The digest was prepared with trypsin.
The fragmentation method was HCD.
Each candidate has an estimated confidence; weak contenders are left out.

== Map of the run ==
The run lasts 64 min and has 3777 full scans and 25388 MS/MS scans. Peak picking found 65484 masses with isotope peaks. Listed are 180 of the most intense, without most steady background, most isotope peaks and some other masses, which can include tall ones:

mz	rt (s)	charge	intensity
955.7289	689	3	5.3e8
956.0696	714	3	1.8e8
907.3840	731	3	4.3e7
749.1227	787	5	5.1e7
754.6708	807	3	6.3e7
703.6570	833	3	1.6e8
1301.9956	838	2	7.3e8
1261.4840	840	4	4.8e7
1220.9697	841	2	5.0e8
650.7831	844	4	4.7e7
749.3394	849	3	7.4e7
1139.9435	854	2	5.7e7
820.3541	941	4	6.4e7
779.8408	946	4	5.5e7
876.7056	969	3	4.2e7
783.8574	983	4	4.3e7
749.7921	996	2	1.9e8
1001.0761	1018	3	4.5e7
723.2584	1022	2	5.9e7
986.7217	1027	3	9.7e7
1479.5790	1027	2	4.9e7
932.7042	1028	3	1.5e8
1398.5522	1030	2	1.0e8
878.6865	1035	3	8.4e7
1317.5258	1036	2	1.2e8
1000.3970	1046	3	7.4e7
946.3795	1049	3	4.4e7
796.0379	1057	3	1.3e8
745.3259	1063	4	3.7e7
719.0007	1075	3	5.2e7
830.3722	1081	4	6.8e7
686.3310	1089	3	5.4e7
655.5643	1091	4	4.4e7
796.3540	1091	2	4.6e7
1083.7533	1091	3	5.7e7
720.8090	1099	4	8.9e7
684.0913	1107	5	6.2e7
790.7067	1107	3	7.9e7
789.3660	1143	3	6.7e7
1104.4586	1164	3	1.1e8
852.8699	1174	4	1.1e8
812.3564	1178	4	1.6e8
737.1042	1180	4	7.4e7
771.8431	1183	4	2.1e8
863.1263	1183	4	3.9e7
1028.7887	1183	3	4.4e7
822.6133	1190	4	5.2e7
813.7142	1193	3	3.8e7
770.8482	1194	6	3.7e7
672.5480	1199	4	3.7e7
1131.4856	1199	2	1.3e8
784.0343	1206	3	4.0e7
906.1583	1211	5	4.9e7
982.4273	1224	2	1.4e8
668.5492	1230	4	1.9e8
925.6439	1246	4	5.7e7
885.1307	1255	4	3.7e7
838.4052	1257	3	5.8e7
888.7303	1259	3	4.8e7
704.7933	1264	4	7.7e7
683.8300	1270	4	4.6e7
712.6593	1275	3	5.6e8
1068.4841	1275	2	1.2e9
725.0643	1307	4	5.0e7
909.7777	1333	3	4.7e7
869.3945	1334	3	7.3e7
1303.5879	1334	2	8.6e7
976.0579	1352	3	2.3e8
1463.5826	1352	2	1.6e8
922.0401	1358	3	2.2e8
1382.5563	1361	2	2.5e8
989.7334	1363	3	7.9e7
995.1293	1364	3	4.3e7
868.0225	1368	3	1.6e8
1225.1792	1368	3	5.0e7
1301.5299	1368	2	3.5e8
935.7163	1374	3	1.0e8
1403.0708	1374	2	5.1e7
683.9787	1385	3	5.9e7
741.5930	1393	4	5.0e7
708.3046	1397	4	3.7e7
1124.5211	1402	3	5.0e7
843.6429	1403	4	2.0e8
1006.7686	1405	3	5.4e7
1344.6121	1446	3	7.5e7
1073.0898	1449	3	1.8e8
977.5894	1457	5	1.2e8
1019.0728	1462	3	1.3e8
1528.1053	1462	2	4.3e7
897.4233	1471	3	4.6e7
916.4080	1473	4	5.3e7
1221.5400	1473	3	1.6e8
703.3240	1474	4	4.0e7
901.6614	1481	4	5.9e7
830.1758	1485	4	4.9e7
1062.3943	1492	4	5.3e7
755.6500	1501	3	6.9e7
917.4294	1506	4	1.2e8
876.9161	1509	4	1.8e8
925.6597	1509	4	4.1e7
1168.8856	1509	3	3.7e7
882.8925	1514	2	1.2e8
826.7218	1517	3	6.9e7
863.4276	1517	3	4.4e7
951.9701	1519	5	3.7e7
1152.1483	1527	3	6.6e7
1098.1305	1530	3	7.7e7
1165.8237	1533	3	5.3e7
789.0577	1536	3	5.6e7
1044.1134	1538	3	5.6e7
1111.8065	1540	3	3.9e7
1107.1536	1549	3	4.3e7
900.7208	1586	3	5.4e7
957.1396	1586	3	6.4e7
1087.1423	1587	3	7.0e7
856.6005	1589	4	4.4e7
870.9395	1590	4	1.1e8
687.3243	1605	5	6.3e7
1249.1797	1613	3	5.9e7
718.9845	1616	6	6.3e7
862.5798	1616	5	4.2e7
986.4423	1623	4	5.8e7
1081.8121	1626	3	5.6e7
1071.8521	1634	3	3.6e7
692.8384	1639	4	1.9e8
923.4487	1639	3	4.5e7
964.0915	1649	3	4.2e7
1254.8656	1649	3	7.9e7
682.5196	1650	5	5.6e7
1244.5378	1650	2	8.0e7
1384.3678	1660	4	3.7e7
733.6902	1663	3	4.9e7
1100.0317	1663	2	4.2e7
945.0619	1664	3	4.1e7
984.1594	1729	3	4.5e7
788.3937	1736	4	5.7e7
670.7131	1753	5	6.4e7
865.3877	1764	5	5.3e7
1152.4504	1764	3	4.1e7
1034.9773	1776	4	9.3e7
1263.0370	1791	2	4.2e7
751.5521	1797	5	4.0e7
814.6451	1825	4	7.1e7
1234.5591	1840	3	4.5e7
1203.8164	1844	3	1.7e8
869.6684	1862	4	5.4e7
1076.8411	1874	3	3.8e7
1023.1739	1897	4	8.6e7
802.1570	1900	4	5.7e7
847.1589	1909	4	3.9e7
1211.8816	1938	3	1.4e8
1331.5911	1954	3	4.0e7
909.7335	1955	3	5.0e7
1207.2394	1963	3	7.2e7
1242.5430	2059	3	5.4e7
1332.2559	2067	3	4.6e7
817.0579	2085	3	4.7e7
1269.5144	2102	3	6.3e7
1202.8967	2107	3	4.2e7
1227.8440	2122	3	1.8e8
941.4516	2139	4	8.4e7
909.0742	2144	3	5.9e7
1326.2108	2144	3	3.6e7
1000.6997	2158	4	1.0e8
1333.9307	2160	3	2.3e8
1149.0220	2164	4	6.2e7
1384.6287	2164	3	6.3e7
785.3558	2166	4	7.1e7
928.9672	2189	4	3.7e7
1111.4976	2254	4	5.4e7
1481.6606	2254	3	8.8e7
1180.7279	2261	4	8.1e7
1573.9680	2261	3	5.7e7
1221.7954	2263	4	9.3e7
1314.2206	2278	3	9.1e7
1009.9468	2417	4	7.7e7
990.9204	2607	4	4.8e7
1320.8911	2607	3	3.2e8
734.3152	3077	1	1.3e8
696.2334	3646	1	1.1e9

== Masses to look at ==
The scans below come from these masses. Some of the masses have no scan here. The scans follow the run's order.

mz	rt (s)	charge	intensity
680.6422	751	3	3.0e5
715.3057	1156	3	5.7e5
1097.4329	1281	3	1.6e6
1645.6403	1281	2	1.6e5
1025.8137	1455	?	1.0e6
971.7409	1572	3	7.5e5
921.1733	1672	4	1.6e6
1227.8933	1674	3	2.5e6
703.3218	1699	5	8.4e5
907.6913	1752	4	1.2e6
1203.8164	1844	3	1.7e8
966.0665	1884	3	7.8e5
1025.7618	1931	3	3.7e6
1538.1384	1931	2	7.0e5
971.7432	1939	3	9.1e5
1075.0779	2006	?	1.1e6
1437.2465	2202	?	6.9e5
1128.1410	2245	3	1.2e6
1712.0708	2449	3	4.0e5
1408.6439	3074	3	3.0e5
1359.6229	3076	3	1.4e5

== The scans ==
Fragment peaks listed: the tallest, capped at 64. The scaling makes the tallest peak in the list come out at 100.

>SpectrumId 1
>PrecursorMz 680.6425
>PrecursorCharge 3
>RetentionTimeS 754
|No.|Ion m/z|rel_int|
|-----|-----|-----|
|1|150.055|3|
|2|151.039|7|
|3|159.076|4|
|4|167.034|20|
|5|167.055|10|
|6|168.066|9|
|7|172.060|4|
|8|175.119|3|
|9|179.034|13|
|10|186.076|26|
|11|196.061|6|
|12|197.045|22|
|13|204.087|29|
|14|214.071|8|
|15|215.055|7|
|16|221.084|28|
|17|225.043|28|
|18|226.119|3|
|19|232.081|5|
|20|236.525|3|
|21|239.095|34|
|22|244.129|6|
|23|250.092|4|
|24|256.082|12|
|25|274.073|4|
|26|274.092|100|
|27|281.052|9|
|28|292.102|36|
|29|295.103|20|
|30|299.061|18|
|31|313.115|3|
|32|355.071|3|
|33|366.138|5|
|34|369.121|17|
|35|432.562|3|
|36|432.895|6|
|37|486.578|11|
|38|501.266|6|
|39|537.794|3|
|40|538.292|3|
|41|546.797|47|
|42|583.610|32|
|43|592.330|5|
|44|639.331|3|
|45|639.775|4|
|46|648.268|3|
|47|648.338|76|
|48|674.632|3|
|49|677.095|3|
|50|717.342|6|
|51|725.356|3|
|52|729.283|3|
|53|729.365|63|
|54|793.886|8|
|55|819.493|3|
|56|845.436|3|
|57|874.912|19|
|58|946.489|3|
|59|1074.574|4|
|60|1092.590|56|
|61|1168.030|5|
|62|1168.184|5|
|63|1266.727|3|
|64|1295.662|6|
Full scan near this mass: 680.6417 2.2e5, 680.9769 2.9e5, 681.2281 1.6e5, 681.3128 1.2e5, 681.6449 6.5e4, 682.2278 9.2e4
What each peak is: 592.330 = y5, 819.493 = y7 +KV, 159.076 = b2 +SA, 501.266 = b5 +DKV, 717.342 = b7 +TD, 845.436 = b8 +K, 946.489 = b9 +T, 168.066 = oxonium HexNAc-2H2O, 186.076 = oxonium HexNAc-H2O, 204.087 = oxonium HexNAc, 274.092 = oxonium NeuAc-H2O, 292.102 = oxonium NeuAc, 366.138 = oxonium HexHexNAc, 432.562 = Y1³⁺, 546.797 = Y0²⁺, 648.338 = Y1²⁺, 1092.590 = Y0, 1295.662 = Y1, 244.129 = internal-DK
Candidate: SADKVTDKTK, carrying O-linked sugar of composition HexNAc1Hex1NeuAc2 (+947.323 Da) at an undetermined site [probable, 90%]

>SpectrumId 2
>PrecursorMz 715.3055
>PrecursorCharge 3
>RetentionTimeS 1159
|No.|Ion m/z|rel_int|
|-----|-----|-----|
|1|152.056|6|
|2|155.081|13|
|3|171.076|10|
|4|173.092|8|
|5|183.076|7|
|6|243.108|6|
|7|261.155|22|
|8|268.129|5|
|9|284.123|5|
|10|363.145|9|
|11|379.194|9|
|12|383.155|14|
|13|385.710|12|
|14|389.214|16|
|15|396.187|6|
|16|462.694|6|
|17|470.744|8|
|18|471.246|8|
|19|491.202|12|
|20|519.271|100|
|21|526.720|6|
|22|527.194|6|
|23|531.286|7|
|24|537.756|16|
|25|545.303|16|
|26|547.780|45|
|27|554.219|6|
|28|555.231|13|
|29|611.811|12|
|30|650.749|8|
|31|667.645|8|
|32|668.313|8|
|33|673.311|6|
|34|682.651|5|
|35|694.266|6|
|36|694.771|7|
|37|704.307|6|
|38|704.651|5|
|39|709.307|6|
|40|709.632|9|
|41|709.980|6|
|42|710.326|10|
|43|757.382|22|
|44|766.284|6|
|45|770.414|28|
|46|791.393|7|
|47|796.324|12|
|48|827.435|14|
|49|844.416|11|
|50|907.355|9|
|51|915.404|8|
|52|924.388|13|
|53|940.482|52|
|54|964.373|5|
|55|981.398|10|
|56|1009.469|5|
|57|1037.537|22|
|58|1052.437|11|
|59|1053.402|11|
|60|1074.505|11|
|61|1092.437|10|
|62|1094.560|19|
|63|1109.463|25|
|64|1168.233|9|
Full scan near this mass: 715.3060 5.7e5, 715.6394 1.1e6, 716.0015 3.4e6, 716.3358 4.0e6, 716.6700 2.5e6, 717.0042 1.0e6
What each peak is: none
Candidate: no peptide assigned

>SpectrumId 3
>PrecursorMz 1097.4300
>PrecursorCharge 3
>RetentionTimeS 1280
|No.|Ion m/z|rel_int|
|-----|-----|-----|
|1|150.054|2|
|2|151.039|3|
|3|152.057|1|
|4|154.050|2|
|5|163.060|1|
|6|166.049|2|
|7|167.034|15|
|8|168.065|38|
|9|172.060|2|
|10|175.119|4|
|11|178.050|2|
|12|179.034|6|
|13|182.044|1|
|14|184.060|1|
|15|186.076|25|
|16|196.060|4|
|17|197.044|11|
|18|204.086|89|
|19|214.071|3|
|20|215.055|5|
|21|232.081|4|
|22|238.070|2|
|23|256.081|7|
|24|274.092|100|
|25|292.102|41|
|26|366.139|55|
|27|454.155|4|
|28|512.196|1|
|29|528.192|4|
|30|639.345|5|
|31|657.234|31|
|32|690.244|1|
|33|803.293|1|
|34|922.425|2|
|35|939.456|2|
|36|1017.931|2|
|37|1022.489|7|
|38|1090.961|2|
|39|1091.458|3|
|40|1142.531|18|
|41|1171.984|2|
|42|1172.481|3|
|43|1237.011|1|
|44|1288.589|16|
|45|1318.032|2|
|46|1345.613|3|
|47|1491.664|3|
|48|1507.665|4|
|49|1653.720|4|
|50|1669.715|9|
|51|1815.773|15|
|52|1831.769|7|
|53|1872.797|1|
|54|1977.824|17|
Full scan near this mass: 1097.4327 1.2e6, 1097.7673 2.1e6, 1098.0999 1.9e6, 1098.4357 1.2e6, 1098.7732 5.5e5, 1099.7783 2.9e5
What each peak is: 175.119 = y1 +R, 639.345 = y5, 168.065 = oxonium HexNAc-2H2O, 186.076 = oxonium HexNAc-H2O, 204.086 = oxonium HexNAc, 274.092 = oxonium NeuAc-H2O, 292.102 = oxonium NeuAc, 366.139 = oxonium HexHexNAc, 512.196 = oxonium HexHexNAcFuc, 528.192 = oxonium Hex2HexNAc, 657.234 = oxonium HexHexNAcNeuAc, 939.456 = Y0, 1142.531 = Y1, 1288.589 = Y1+Fuc, 1345.613 = Y2, 1491.664 = Y2+Fuc, 1507.665 = Y3, 1669.715 = Y4, 1831.769 = Y5
Candidate: AN[Glycan:HexNAc4Hex5Fuc1NeuAc2]DTSYIR [probable, 90%]

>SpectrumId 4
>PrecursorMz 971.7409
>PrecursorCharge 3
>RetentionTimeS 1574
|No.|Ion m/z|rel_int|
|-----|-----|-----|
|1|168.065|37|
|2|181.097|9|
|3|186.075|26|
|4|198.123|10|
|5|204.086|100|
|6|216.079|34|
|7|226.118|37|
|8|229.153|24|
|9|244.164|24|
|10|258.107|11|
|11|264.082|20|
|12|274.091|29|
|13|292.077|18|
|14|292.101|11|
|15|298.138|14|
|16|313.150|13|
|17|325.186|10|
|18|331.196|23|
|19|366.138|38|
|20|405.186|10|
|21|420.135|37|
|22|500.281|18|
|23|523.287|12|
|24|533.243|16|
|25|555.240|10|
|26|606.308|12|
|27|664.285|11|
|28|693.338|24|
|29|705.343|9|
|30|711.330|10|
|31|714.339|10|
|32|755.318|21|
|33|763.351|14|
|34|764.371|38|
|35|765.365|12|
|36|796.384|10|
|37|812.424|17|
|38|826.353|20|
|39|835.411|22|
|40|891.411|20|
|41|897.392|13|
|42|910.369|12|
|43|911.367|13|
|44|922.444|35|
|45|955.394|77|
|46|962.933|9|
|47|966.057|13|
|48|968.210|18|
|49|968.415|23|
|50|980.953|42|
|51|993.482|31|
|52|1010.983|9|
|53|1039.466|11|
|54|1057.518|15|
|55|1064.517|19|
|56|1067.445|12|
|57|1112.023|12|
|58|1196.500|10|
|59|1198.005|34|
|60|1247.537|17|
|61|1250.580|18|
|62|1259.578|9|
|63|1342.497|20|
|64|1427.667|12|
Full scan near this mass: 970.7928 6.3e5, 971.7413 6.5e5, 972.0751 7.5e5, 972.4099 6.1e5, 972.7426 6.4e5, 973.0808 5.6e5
What each peak is: 763.351 = y7, 1067.445 = y10 +GC[Carbamidomethyl]S, 1198.005 = y23²⁺, 1247.537 = y24²⁺ +V, 292.077 = b2 +C[Carbamidomethyl]M, 420.135 = b3 +Q, 264.082 = a2, 966.057 = prec-NH3³⁺
Candidate: C[Carbamidomethyl]MQVGGNASASSFFHQHGC[Carbamidomethyl]STNDTNAK [possible, 60%]

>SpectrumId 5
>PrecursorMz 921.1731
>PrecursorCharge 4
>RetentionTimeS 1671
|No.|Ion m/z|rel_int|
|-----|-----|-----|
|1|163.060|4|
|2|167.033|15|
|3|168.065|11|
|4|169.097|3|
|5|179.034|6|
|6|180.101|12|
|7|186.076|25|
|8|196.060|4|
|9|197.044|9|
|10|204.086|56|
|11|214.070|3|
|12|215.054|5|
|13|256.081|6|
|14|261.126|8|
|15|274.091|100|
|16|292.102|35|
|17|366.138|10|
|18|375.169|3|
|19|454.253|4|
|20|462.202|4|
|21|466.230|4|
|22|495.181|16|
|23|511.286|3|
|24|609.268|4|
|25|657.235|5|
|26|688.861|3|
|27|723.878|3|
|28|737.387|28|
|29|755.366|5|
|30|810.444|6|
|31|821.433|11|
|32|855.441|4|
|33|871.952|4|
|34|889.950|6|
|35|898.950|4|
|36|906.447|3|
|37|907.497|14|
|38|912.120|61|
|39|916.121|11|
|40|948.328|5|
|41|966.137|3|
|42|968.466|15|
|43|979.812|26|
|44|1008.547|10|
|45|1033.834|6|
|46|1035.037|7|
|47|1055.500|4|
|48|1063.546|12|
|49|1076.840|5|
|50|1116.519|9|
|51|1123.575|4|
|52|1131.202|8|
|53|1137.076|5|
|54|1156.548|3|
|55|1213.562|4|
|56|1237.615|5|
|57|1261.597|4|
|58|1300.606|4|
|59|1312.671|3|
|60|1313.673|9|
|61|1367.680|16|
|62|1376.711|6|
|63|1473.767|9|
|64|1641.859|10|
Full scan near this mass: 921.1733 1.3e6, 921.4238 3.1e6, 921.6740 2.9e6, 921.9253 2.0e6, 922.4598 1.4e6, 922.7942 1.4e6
What each peak is: 810.444 = y7, 907.497 = y8 +P, 454.253 = y8²⁺, 1008.547 = y9 +T, 1123.575 = y10 +D, 1376.711 = y13 +PGV, 688.861 = y13²⁺, 1473.767 = y14 +P, 737.387 = y14²⁺, 1641.859 = y16 +PA, 821.433 = y16²⁺, 871.952 = y17²⁺ +T, 1035.037 = y21²⁺, 1063.546 = y22²⁺ +G, 1137.076 = y23²⁺ +F, 1237.615 = y25²⁺ +NS, 261.126 = b2 +IM[Oxidation], 375.169 = b3 +N, 462.202 = b4 +S, 609.268 = b5 +F, 1261.597 = b13, 168.065 = oxonium HexNAc-2H2O, 186.076 = oxonium HexNAc-H2O, 204.086 = oxonium HexNAc, 274.091 = oxonium NeuAc-H2O, 292.102 = oxonium NeuAc, 366.138 = oxonium HexHexNAc, 657.235 = oxonium HexHexNAcNeuAc, 912.120 = Y0³⁺, 979.812 = Y1³⁺, 1367.680 = Y0²⁺, 169.097 = internal-PA, 466.230 = internal-PPGVD
Candidate: IM[Oxidation]NSFGPSAATPAPPGVDTPPPSRPEK, carrying O-linked sugar of composition HexNAc1Hex1NeuAc2 (+947.323 Da) at an undetermined site [probable, 90%]

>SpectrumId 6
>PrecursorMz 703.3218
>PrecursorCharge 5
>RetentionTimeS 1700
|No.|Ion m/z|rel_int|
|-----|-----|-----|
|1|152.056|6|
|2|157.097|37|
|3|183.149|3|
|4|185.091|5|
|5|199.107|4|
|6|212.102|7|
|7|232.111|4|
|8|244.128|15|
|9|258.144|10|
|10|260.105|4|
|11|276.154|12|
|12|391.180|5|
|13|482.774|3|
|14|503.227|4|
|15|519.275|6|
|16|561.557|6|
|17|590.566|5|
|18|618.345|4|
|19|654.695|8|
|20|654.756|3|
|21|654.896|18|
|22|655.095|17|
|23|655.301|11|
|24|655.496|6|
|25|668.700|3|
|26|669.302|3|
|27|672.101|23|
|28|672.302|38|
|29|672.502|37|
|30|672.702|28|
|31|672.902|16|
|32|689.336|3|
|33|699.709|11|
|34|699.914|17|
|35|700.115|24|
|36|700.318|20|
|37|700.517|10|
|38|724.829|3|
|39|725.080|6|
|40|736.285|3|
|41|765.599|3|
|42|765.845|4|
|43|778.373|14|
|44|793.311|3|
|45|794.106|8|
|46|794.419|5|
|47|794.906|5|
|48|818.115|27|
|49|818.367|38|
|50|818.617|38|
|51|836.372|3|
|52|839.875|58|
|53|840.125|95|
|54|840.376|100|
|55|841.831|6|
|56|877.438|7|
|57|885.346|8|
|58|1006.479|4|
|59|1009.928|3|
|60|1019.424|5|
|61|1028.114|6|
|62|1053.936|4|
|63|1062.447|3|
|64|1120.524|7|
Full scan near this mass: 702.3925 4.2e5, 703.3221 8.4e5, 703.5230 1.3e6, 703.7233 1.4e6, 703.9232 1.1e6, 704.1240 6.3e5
What each peak is: 276.154 = y2 +EK, 391.180 = y3 +D, 519.275 = y4 +K, 618.345 = y5 +V, 778.373 = y6 +C[Carbamidomethyl], 877.438 = y7 +V, 1006.479 = y8 +E, 1120.524 = y9 +N, 689.336 = y12²⁺ +GSL, 654.695 = y27⁵⁺, 672.101 = y28⁵⁺ +S, 157.097 = b2 +GV, 244.128 = b3 +S, 836.372 = b22³⁺, 258.144 = y2-H2O, 699.914 = prec-NH3⁵⁺, 654.896 = y27⁵⁺ iso1, 655.095 = y27⁵⁺ iso2, 655.301 = y27⁵⁺ iso3, 672.302 = y28⁵⁺ iso1, 672.502 = y28⁵⁺ iso2, 672.702 = y28⁵⁺ iso3, 700.115 = prec-NH3⁵⁺ iso1, 700.318 = prec-NH3⁵⁺ iso2, 700.517 = prec-NH3⁵⁺ iso3
Candidate: GVSPNYPRPC[Carbamidomethyl]QPC[Carbamidomethyl]HC[Carbamidomethyl]DPIGSLNEVC[Carbamidomethyl]VKDEK [probable, 90%]

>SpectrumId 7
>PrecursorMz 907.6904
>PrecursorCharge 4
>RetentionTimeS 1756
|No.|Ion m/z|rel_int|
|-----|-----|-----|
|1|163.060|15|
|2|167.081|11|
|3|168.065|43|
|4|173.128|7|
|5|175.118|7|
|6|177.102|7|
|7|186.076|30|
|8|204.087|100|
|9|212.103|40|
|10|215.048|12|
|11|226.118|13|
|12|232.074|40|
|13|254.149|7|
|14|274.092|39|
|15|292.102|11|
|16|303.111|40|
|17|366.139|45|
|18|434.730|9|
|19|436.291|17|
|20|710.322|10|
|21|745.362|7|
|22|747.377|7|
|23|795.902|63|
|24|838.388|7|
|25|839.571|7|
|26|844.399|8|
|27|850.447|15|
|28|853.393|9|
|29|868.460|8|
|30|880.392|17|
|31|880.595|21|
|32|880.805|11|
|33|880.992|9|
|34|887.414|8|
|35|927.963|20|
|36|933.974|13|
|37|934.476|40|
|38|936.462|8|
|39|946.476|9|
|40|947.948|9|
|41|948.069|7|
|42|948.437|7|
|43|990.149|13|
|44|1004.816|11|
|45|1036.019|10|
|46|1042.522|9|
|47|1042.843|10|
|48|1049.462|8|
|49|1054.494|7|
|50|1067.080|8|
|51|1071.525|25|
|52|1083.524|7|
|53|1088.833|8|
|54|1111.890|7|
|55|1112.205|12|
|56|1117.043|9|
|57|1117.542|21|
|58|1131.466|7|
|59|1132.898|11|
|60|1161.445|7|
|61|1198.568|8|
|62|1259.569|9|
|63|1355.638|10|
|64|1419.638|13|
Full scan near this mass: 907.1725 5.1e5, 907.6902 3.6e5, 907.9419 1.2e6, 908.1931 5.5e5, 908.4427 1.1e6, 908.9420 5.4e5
What each peak is: 1419.638 = y13, 710.322 = y13²⁺, 927.963 = y17²⁺, 1004.816 = y27³⁺, 1071.525 = y29³⁺ +SI, 1132.898 = y31³⁺ +AL, 232.074 = b2 +AC[Carbamidomethyl], 303.111 = b3 +A, 887.414 = b16²⁺, 1355.638 = y13-CH4SO
Candidate: AC[Carbamidomethyl]ALSIEESC[Carbamidomethyl]RPGDKVPPIKPNAGEESVM[Oxidation]NLDK [probable, 90%]

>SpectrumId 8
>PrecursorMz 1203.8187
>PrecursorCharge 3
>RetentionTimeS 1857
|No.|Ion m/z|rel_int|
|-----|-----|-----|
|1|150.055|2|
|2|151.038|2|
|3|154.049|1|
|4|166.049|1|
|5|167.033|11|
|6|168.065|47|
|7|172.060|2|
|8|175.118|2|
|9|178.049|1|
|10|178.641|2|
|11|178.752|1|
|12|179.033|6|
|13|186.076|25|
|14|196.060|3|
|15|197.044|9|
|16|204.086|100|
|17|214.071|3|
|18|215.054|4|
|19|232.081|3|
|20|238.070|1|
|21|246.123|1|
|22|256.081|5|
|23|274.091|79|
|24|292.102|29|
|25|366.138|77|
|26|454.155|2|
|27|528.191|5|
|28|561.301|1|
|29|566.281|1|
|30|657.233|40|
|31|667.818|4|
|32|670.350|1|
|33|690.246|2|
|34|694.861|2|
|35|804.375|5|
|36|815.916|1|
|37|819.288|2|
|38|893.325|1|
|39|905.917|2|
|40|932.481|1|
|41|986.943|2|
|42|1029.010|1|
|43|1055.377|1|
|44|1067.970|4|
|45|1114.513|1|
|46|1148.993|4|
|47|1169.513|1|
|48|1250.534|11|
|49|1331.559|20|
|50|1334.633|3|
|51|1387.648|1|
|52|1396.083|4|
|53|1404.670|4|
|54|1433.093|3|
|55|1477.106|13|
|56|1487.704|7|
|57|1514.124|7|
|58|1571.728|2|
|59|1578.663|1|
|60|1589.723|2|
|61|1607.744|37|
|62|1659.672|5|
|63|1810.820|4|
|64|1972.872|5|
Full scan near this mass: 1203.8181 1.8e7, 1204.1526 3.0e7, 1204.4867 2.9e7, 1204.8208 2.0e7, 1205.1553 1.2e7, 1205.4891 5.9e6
What each peak is: none
Candidate: no peptide assigned

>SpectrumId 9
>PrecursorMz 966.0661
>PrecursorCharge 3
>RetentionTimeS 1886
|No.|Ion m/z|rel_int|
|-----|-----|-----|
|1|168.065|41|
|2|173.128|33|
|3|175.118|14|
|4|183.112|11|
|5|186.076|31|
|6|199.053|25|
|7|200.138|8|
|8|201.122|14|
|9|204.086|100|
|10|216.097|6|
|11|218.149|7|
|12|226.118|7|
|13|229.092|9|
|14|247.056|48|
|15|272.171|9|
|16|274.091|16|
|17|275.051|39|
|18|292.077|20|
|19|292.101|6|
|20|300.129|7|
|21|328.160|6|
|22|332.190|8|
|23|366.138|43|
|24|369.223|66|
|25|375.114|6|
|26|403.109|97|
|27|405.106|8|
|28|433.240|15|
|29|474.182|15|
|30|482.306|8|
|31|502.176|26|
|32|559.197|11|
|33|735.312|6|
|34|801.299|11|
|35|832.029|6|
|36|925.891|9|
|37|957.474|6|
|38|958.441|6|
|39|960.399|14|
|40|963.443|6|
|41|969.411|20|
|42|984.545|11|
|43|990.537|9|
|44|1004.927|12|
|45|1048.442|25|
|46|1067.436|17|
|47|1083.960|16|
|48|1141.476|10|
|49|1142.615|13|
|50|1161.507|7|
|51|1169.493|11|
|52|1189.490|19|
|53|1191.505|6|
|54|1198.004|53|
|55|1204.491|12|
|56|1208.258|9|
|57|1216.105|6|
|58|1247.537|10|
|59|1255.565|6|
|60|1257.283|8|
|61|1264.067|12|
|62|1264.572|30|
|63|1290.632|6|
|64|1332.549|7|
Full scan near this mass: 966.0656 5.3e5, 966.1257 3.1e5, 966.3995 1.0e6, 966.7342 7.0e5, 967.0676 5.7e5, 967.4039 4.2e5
What each peak is: 218.149 = y2 +AK, 332.190 = y3 +N, 433.240 = y4 +T, 1067.436 = y10, 1204.491 = y11 +H, 1332.549 = y12 +Q, 735.312 = y13²⁺ +H, 925.891 = y16²⁺ +SFF, 969.411 = y17²⁺ +S, 1004.927 = y18²⁺ +A, 1048.442 = y19²⁺ +S, 1083.960 = y20²⁺ +A, 1169.493 = y22²⁺ +GN, 1198.004 = y23²⁺ +G, 1247.537 = y24²⁺ +V, 832.029 = y24³⁺, 275.051 = b2 +C[Pyro-carbamidomethyl]M, 403.109 = b3 +Q, 502.176 = b4 +V, 559.197 = b5 +G, 801.299 = b8 +GNA, 200.138 = y2-H2O, 201.122 = y2-NH3, 1189.490 = y23-NH3²⁺, 247.056 = a2, 375.114 = a3, 474.182 = a4, 216.097 = internal-TN, 229.092 = internal-GGN, 300.129 = internal-GGNA, 328.160 = internal-VGGN
Candidate: C[Pyro-carbamidomethyl]MQVGGNASASSFFHQHGC[Carbamidomethyl]STNDTNAK [likely, 75%]

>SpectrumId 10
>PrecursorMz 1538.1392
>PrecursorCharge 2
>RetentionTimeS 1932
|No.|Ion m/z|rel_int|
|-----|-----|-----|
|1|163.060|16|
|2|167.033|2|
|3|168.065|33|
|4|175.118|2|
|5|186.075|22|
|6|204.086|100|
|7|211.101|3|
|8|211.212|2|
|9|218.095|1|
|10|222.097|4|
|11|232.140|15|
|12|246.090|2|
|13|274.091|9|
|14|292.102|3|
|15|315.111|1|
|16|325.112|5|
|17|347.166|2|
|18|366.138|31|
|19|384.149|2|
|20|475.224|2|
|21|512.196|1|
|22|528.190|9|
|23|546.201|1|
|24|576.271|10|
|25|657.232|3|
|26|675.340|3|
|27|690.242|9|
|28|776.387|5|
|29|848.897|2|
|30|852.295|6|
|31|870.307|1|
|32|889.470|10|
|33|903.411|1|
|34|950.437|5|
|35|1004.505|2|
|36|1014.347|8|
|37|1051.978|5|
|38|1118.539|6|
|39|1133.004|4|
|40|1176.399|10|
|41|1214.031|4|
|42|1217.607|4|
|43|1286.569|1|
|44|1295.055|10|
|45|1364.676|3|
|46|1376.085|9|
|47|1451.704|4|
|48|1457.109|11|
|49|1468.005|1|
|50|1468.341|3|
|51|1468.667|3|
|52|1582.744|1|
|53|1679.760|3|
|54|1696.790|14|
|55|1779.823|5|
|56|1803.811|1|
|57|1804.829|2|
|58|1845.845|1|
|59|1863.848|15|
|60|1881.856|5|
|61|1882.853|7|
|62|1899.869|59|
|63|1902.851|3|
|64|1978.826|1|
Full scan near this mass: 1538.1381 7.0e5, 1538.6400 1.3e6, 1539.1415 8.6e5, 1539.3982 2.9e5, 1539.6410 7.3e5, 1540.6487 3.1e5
What each peak is: 175.118 = y1 +R, 232.140 = y2 +G, 347.166 = y3 +D, 475.224 = y4 +Q, 576.271 = y5 +T, 675.340 = y6 +V, 776.387 = y7 +T, 889.470 = y8 +L, 1004.505 = y9 +D, 1118.539 = y10 +N, 1217.607 = y11 +V, 1364.676 = y12 +F, 1451.704 = y13 +S, 1582.744 = y14 +M, 246.090 = b2 +NM, 315.111 = b3-H2O, 218.095 = a2, 168.065 = oxonium HexNAc-2H2O, 186.075 = oxonium HexNAc-H2O, 204.086 = oxonium HexNAc, 366.138 = oxonium HexHexNAc, 528.190 = oxonium Hex2HexNAc, 848.897 = Y0²⁺, 950.437 = Y1²⁺, 1051.978 = Y2²⁺, 1133.004 = Y3²⁺, 1214.031 = Y4²⁺, 1295.055 = Y5²⁺, 1696.790 = Y0, 1899.869 = Y1
Candidate: NMSFVNDLTVTQDGR, glycosylated (about 1378 Da of glycan, composition uncertain) [probable, 90%]

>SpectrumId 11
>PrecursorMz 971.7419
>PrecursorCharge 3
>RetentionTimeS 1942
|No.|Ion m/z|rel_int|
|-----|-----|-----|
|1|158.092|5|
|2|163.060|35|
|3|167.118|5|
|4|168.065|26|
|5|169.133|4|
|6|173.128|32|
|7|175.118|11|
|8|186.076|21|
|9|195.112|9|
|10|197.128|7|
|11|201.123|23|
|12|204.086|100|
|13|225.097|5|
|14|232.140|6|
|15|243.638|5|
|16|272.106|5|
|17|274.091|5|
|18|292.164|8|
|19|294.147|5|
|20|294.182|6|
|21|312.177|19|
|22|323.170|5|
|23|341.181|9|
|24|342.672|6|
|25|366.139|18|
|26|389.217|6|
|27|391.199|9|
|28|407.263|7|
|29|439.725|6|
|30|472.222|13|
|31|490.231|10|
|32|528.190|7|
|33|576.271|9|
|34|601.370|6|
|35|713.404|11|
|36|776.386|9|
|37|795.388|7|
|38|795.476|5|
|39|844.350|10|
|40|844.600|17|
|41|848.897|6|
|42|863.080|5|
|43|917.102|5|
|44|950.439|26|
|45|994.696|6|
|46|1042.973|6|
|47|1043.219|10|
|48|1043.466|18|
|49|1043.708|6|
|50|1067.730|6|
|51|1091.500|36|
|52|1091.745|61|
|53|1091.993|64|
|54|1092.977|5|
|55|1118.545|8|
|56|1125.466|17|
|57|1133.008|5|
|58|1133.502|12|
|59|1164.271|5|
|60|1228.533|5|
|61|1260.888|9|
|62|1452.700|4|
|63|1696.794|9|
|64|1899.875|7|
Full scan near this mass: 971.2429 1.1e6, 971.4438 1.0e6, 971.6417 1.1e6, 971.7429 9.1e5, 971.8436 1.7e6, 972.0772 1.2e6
What each peak is: 175.118 = y1 +R, 232.140 = y2 +G, 576.271 = y5 +TQD, 776.386 = y7 +TV, 1118.545 = y10 +NDL, 158.092 = y1-NH3, 168.065 = oxonium HexNAc-2H2O, 186.076 = oxonium HexNAc-H2O, 204.086 = oxonium HexNAc, 366.139 = oxonium HexHexNAc, 528.190 = oxonium Hex2HexNAc, 848.897 = Y0²⁺, 950.439 = Y1²⁺, 1133.008 = Y3²⁺, 1696.794 = Y0, 1899.875 = Y1, 1133.502 = Y3²⁺ iso1
Candidate: N[Glycan:HexNAc2Hex5]MSFVNDLTVTQDGR [probable, 90%]

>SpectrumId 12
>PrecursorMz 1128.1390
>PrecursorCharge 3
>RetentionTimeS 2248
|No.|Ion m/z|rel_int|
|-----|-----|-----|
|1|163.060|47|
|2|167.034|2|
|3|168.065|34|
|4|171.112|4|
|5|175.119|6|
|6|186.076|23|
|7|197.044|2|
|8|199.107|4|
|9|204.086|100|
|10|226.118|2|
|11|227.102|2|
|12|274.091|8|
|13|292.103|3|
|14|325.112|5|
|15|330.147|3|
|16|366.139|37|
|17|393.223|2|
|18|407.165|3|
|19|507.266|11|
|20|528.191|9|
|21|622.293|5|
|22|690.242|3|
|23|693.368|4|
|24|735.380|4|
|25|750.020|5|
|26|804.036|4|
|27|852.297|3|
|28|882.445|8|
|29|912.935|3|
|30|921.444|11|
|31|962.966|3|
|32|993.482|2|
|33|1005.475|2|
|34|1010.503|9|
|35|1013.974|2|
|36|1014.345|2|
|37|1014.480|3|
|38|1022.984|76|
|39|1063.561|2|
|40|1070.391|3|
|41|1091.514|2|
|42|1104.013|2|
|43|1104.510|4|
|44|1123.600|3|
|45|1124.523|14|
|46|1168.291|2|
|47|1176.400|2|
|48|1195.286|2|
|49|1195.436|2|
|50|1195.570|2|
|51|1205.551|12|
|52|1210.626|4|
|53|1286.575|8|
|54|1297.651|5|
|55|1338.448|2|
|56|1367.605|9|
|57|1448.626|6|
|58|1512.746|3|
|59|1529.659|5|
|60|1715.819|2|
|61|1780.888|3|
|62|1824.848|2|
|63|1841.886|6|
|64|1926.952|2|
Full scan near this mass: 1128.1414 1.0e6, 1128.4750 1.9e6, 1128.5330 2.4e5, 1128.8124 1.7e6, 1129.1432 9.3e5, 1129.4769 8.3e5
What each peak is: 175.119 = y1 +R, 393.223 = y3 +AF, 507.266 = y4 +N, 622.293 = y5 +D, 735.380 = y6 +L, 882.445 = y7 +F, 1010.503 = y8 +Q, 1210.626 = y10 +SI, 1297.651 = y11 +S, 1512.746 = y13 +TN, 199.107 = b2 +TP, 330.147 = b3 +M, 993.482 = y8-NH3, 171.112 = a2, 168.065 = oxonium HexNAc-2H2O, 186.076 = oxonium HexNAc-H2O, 204.086 = oxonium HexNAc, 366.139 = oxonium HexHexNAc, 528.191 = oxonium Hex2HexNAc, 750.020 = Y2³⁺, 804.036 = Y3³⁺, 921.444 = Y0²⁺, 1022.984 = Y1²⁺, 1124.523 = Y2²⁺, 1205.551 = Y3²⁺, 1286.575 = Y4²⁺, 1367.605 = Y5²⁺, 1841.886 = Y0
Candidate: TPMTNSSIQFLDNAFR carrying about 1541 Da of N-glycan of unsettled composition [probable, 90%]

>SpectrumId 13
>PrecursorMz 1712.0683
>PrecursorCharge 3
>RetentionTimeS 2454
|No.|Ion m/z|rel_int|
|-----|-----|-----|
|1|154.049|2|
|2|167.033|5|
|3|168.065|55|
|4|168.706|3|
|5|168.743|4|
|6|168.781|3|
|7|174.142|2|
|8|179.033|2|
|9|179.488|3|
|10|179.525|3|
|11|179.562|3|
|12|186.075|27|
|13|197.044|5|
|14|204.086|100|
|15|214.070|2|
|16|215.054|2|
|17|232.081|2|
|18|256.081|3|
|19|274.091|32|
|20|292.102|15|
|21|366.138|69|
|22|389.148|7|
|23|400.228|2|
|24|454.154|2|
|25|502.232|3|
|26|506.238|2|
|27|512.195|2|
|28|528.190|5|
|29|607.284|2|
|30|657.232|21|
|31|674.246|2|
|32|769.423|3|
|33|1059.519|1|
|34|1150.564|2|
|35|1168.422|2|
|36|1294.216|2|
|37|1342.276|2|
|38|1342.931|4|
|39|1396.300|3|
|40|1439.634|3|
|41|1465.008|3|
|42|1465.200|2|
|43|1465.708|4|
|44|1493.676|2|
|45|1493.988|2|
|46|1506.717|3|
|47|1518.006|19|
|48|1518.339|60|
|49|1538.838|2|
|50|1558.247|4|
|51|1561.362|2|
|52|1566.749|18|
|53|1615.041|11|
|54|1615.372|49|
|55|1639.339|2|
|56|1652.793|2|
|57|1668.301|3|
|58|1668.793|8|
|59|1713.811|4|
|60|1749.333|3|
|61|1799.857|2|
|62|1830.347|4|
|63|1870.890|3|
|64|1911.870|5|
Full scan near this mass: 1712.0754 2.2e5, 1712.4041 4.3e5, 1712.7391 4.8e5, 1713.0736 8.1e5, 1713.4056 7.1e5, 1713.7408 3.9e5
What each peak is: 506.238 = y4, 607.284 = y5 +T, 1059.519 = y9, 389.148 = b3 +IC[Carbamidomethyl]D, 502.232 = b4 +L, 1150.564 = b10, 1652.793 = b14, 1799.857 = b15 +F, 1870.890 = b16 +A, 168.065 = oxonium HexNAc-2H2O, 186.075 = oxonium HexNAc-H2O, 204.086 = oxonium HexNAc, 274.091 = oxonium NeuAc-H2O, 292.102 = oxonium NeuAc, 366.138 = oxonium HexHexNAc, 528.190 = oxonium Hex2HexNAc, 657.232 = oxonium HexHexNAcNeuAc, 1465.200 = Y0²⁺, 1566.749 = Y1²⁺, 1668.301 = Y2²⁺, 1830.347 = Y4²⁺, 1465.708 = Y0²⁺ iso1, 1668.793 = Y2²⁺ iso1
Candidate: IC[Carbamidomethyl]DLLVANNHFAHFFAPQNLTNMNK plus an N-glycan near 2205 Da; its composition is open [probable, 90%]

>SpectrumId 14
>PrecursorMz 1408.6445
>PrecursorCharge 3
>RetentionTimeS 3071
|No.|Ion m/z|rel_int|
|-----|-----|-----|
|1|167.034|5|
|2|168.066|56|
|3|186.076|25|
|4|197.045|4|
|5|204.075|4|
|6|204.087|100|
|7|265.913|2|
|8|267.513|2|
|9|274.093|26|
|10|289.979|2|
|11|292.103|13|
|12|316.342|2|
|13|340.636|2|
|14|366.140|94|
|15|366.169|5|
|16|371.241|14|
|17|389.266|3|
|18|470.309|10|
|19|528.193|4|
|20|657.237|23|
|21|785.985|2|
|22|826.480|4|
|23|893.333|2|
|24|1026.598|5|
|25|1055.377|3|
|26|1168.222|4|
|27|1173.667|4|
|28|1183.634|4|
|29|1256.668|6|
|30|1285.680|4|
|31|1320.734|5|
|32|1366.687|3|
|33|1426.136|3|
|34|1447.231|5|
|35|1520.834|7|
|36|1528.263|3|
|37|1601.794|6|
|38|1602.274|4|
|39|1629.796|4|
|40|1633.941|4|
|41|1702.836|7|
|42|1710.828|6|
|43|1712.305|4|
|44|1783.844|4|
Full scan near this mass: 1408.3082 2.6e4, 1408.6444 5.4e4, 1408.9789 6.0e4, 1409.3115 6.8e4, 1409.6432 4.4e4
What each peak is: 371.241 = y3 +PVR, 470.309 = y4 +V, 826.480 = y7 +LQD, 1026.598 = y9 +TV, 1173.667 = y10 +F, 1320.734 = y11 +F, 1633.941 = y14 +LSL, 168.066 = oxonium HexNAc-2H2O, 186.076 = oxonium HexNAc-H2O, 204.087 = oxonium HexNAc, 274.093 = oxonium NeuAc-H2O, 292.103 = oxonium NeuAc, 366.140 = oxonium HexHexNAc, 528.193 = oxonium Hex2HexNAc, 657.237 = oxonium HexHexNAcNeuAc, 1183.634 = Y1²⁺, 1256.668 = Y1+Fuc²⁺, 1447.231 = Y4²⁺, 1528.263 = Y5²⁺
Candidate: VSN[Glycan:HexNAc4Hex5Fuc1NeuAc1]QTLSLFFTVLQDVPVR at M+1 [probable, 90%]

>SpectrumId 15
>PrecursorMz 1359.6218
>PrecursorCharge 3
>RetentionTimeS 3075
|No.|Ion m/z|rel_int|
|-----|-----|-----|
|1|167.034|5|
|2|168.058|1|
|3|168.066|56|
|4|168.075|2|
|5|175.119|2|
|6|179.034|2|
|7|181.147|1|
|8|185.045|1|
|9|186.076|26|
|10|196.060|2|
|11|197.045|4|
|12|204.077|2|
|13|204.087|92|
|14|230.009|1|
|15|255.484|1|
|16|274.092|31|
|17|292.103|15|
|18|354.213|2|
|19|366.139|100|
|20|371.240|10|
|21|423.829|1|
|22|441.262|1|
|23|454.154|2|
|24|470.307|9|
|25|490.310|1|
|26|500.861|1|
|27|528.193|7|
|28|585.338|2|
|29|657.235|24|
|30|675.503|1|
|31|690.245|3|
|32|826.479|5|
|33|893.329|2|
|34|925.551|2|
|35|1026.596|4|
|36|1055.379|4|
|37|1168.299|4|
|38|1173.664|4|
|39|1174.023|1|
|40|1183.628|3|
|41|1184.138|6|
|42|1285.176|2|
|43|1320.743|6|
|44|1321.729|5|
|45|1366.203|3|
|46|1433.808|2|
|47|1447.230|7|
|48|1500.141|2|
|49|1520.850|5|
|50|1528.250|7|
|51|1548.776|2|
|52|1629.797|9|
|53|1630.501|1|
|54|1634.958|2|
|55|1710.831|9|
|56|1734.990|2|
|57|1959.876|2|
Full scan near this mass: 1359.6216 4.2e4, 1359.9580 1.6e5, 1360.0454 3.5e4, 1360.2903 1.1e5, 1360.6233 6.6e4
What each peak is: 175.119 = y1 +R, 371.240 = y3 +PV, 470.307 = y4 +V, 585.338 = y5 +D, 826.479 = y7 +LQ, 925.551 = y8 +V, 1026.596 = y9 +T, 1173.664 = y10 +F, 1320.743 = y11 +F, 1433.808 = y12 +L, 1520.850 = y13 +S, 1734.990 = y15 +TL, 354.213 = y3-NH3, 168.066 = oxonium HexNAc-2H2O, 186.076 = oxonium HexNAc-H2O, 204.087 = oxonium HexNAc, 274.092 = oxonium NeuAc-H2O, 292.103 = oxonium NeuAc, 366.139 = oxonium HexHexNAc, 528.193 = oxonium Hex2HexNAc, 657.235 = oxonium HexHexNAcNeuAc, 1183.628 = Y1²⁺, 1285.176 = Y2²⁺, 1366.203 = Y3²⁺, 1447.230 = Y4²⁺, 1528.250 = Y5²⁺, 1184.138 = Y1²⁺ iso1
Candidate: VSN[Glycan:HexNAc4Hex5NeuAc1]QTLSLFFTVLQDVPVR [probable, 90%]

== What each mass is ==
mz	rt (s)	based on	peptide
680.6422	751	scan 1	SADKVTDKTK and O-linked sugar of composition HexNAc1Hex1NeuAc2 (+947.323 Da), position not fixed by the fragments
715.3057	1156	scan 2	not assigned
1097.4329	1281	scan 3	AN[Glycan:HexNAc4Hex5Fuc1NeuAc2]DTSYIR
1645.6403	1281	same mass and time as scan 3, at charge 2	AN[Glycan:HexNAc4Hex5Fuc1NeuAc2]DTSYIR
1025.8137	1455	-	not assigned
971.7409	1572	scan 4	C[Carbamidomethyl]MQVGGNASASSFFHQHGC[Carbamidomethyl]STNDTNAK (uncertain)
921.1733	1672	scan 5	IM[Oxidation]NSFGPSAATPAPPGVDTPPPSRPEK plus O-linked sugar of composition HexNAc1Hex1NeuAc2 (+947.323 Da), site not determined
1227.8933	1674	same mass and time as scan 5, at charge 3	IM[Oxidation]NSFGPSAATPAPPGVDTPPPSRPEK + O-linked sugar of composition HexNAc1Hex1NeuAc2 (+947.323 Da) (site open)
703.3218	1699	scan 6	GVSPNYPRPC[Carbamidomethyl]QPC[Carbamidomethyl]HC[Carbamidomethyl]DPIGSLNEVC[Carbamidomethyl]VKDEK
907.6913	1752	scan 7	AC[Carbamidomethyl]ALSIEESC[Carbamidomethyl]RPGDKVPPIKPNAGEESVM[Oxidation]NLDK
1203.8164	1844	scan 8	not assigned
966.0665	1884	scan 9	C[Pyro-carbamidomethyl]MQVGGNASASSFFHQHGC[Carbamidomethyl]STNDTNAK (uncertain)
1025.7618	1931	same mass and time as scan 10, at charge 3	NMSFVNDLTVTQDGR carrying about 1378 Da of N-glycan of unsettled composition
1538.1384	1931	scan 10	NMSFVNDLTVTQDGR plus an N-glycan near 1378 Da; its composition is open
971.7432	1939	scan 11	N[Glycan:HexNAc2Hex5]MSFVNDLTVTQDGR
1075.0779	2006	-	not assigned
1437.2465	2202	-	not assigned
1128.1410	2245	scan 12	TPMTNSSIQFLDNAFR with an N-glycan of about 1541 Da, composition not settled
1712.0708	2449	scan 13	IC[Carbamidomethyl]DLLVANNHFAHFFAPQNLTNMNK plus an N-glycan near 2205 Da; its composition is open
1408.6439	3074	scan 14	VSN[Glycan:HexNAc4Hex5Fuc1NeuAc1]QTLSLFFTVLQDVPVR at M+1
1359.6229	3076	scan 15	VSN[Glycan:HexNAc4Hex5NeuAc1]QTLSLFFTVLQDVPVR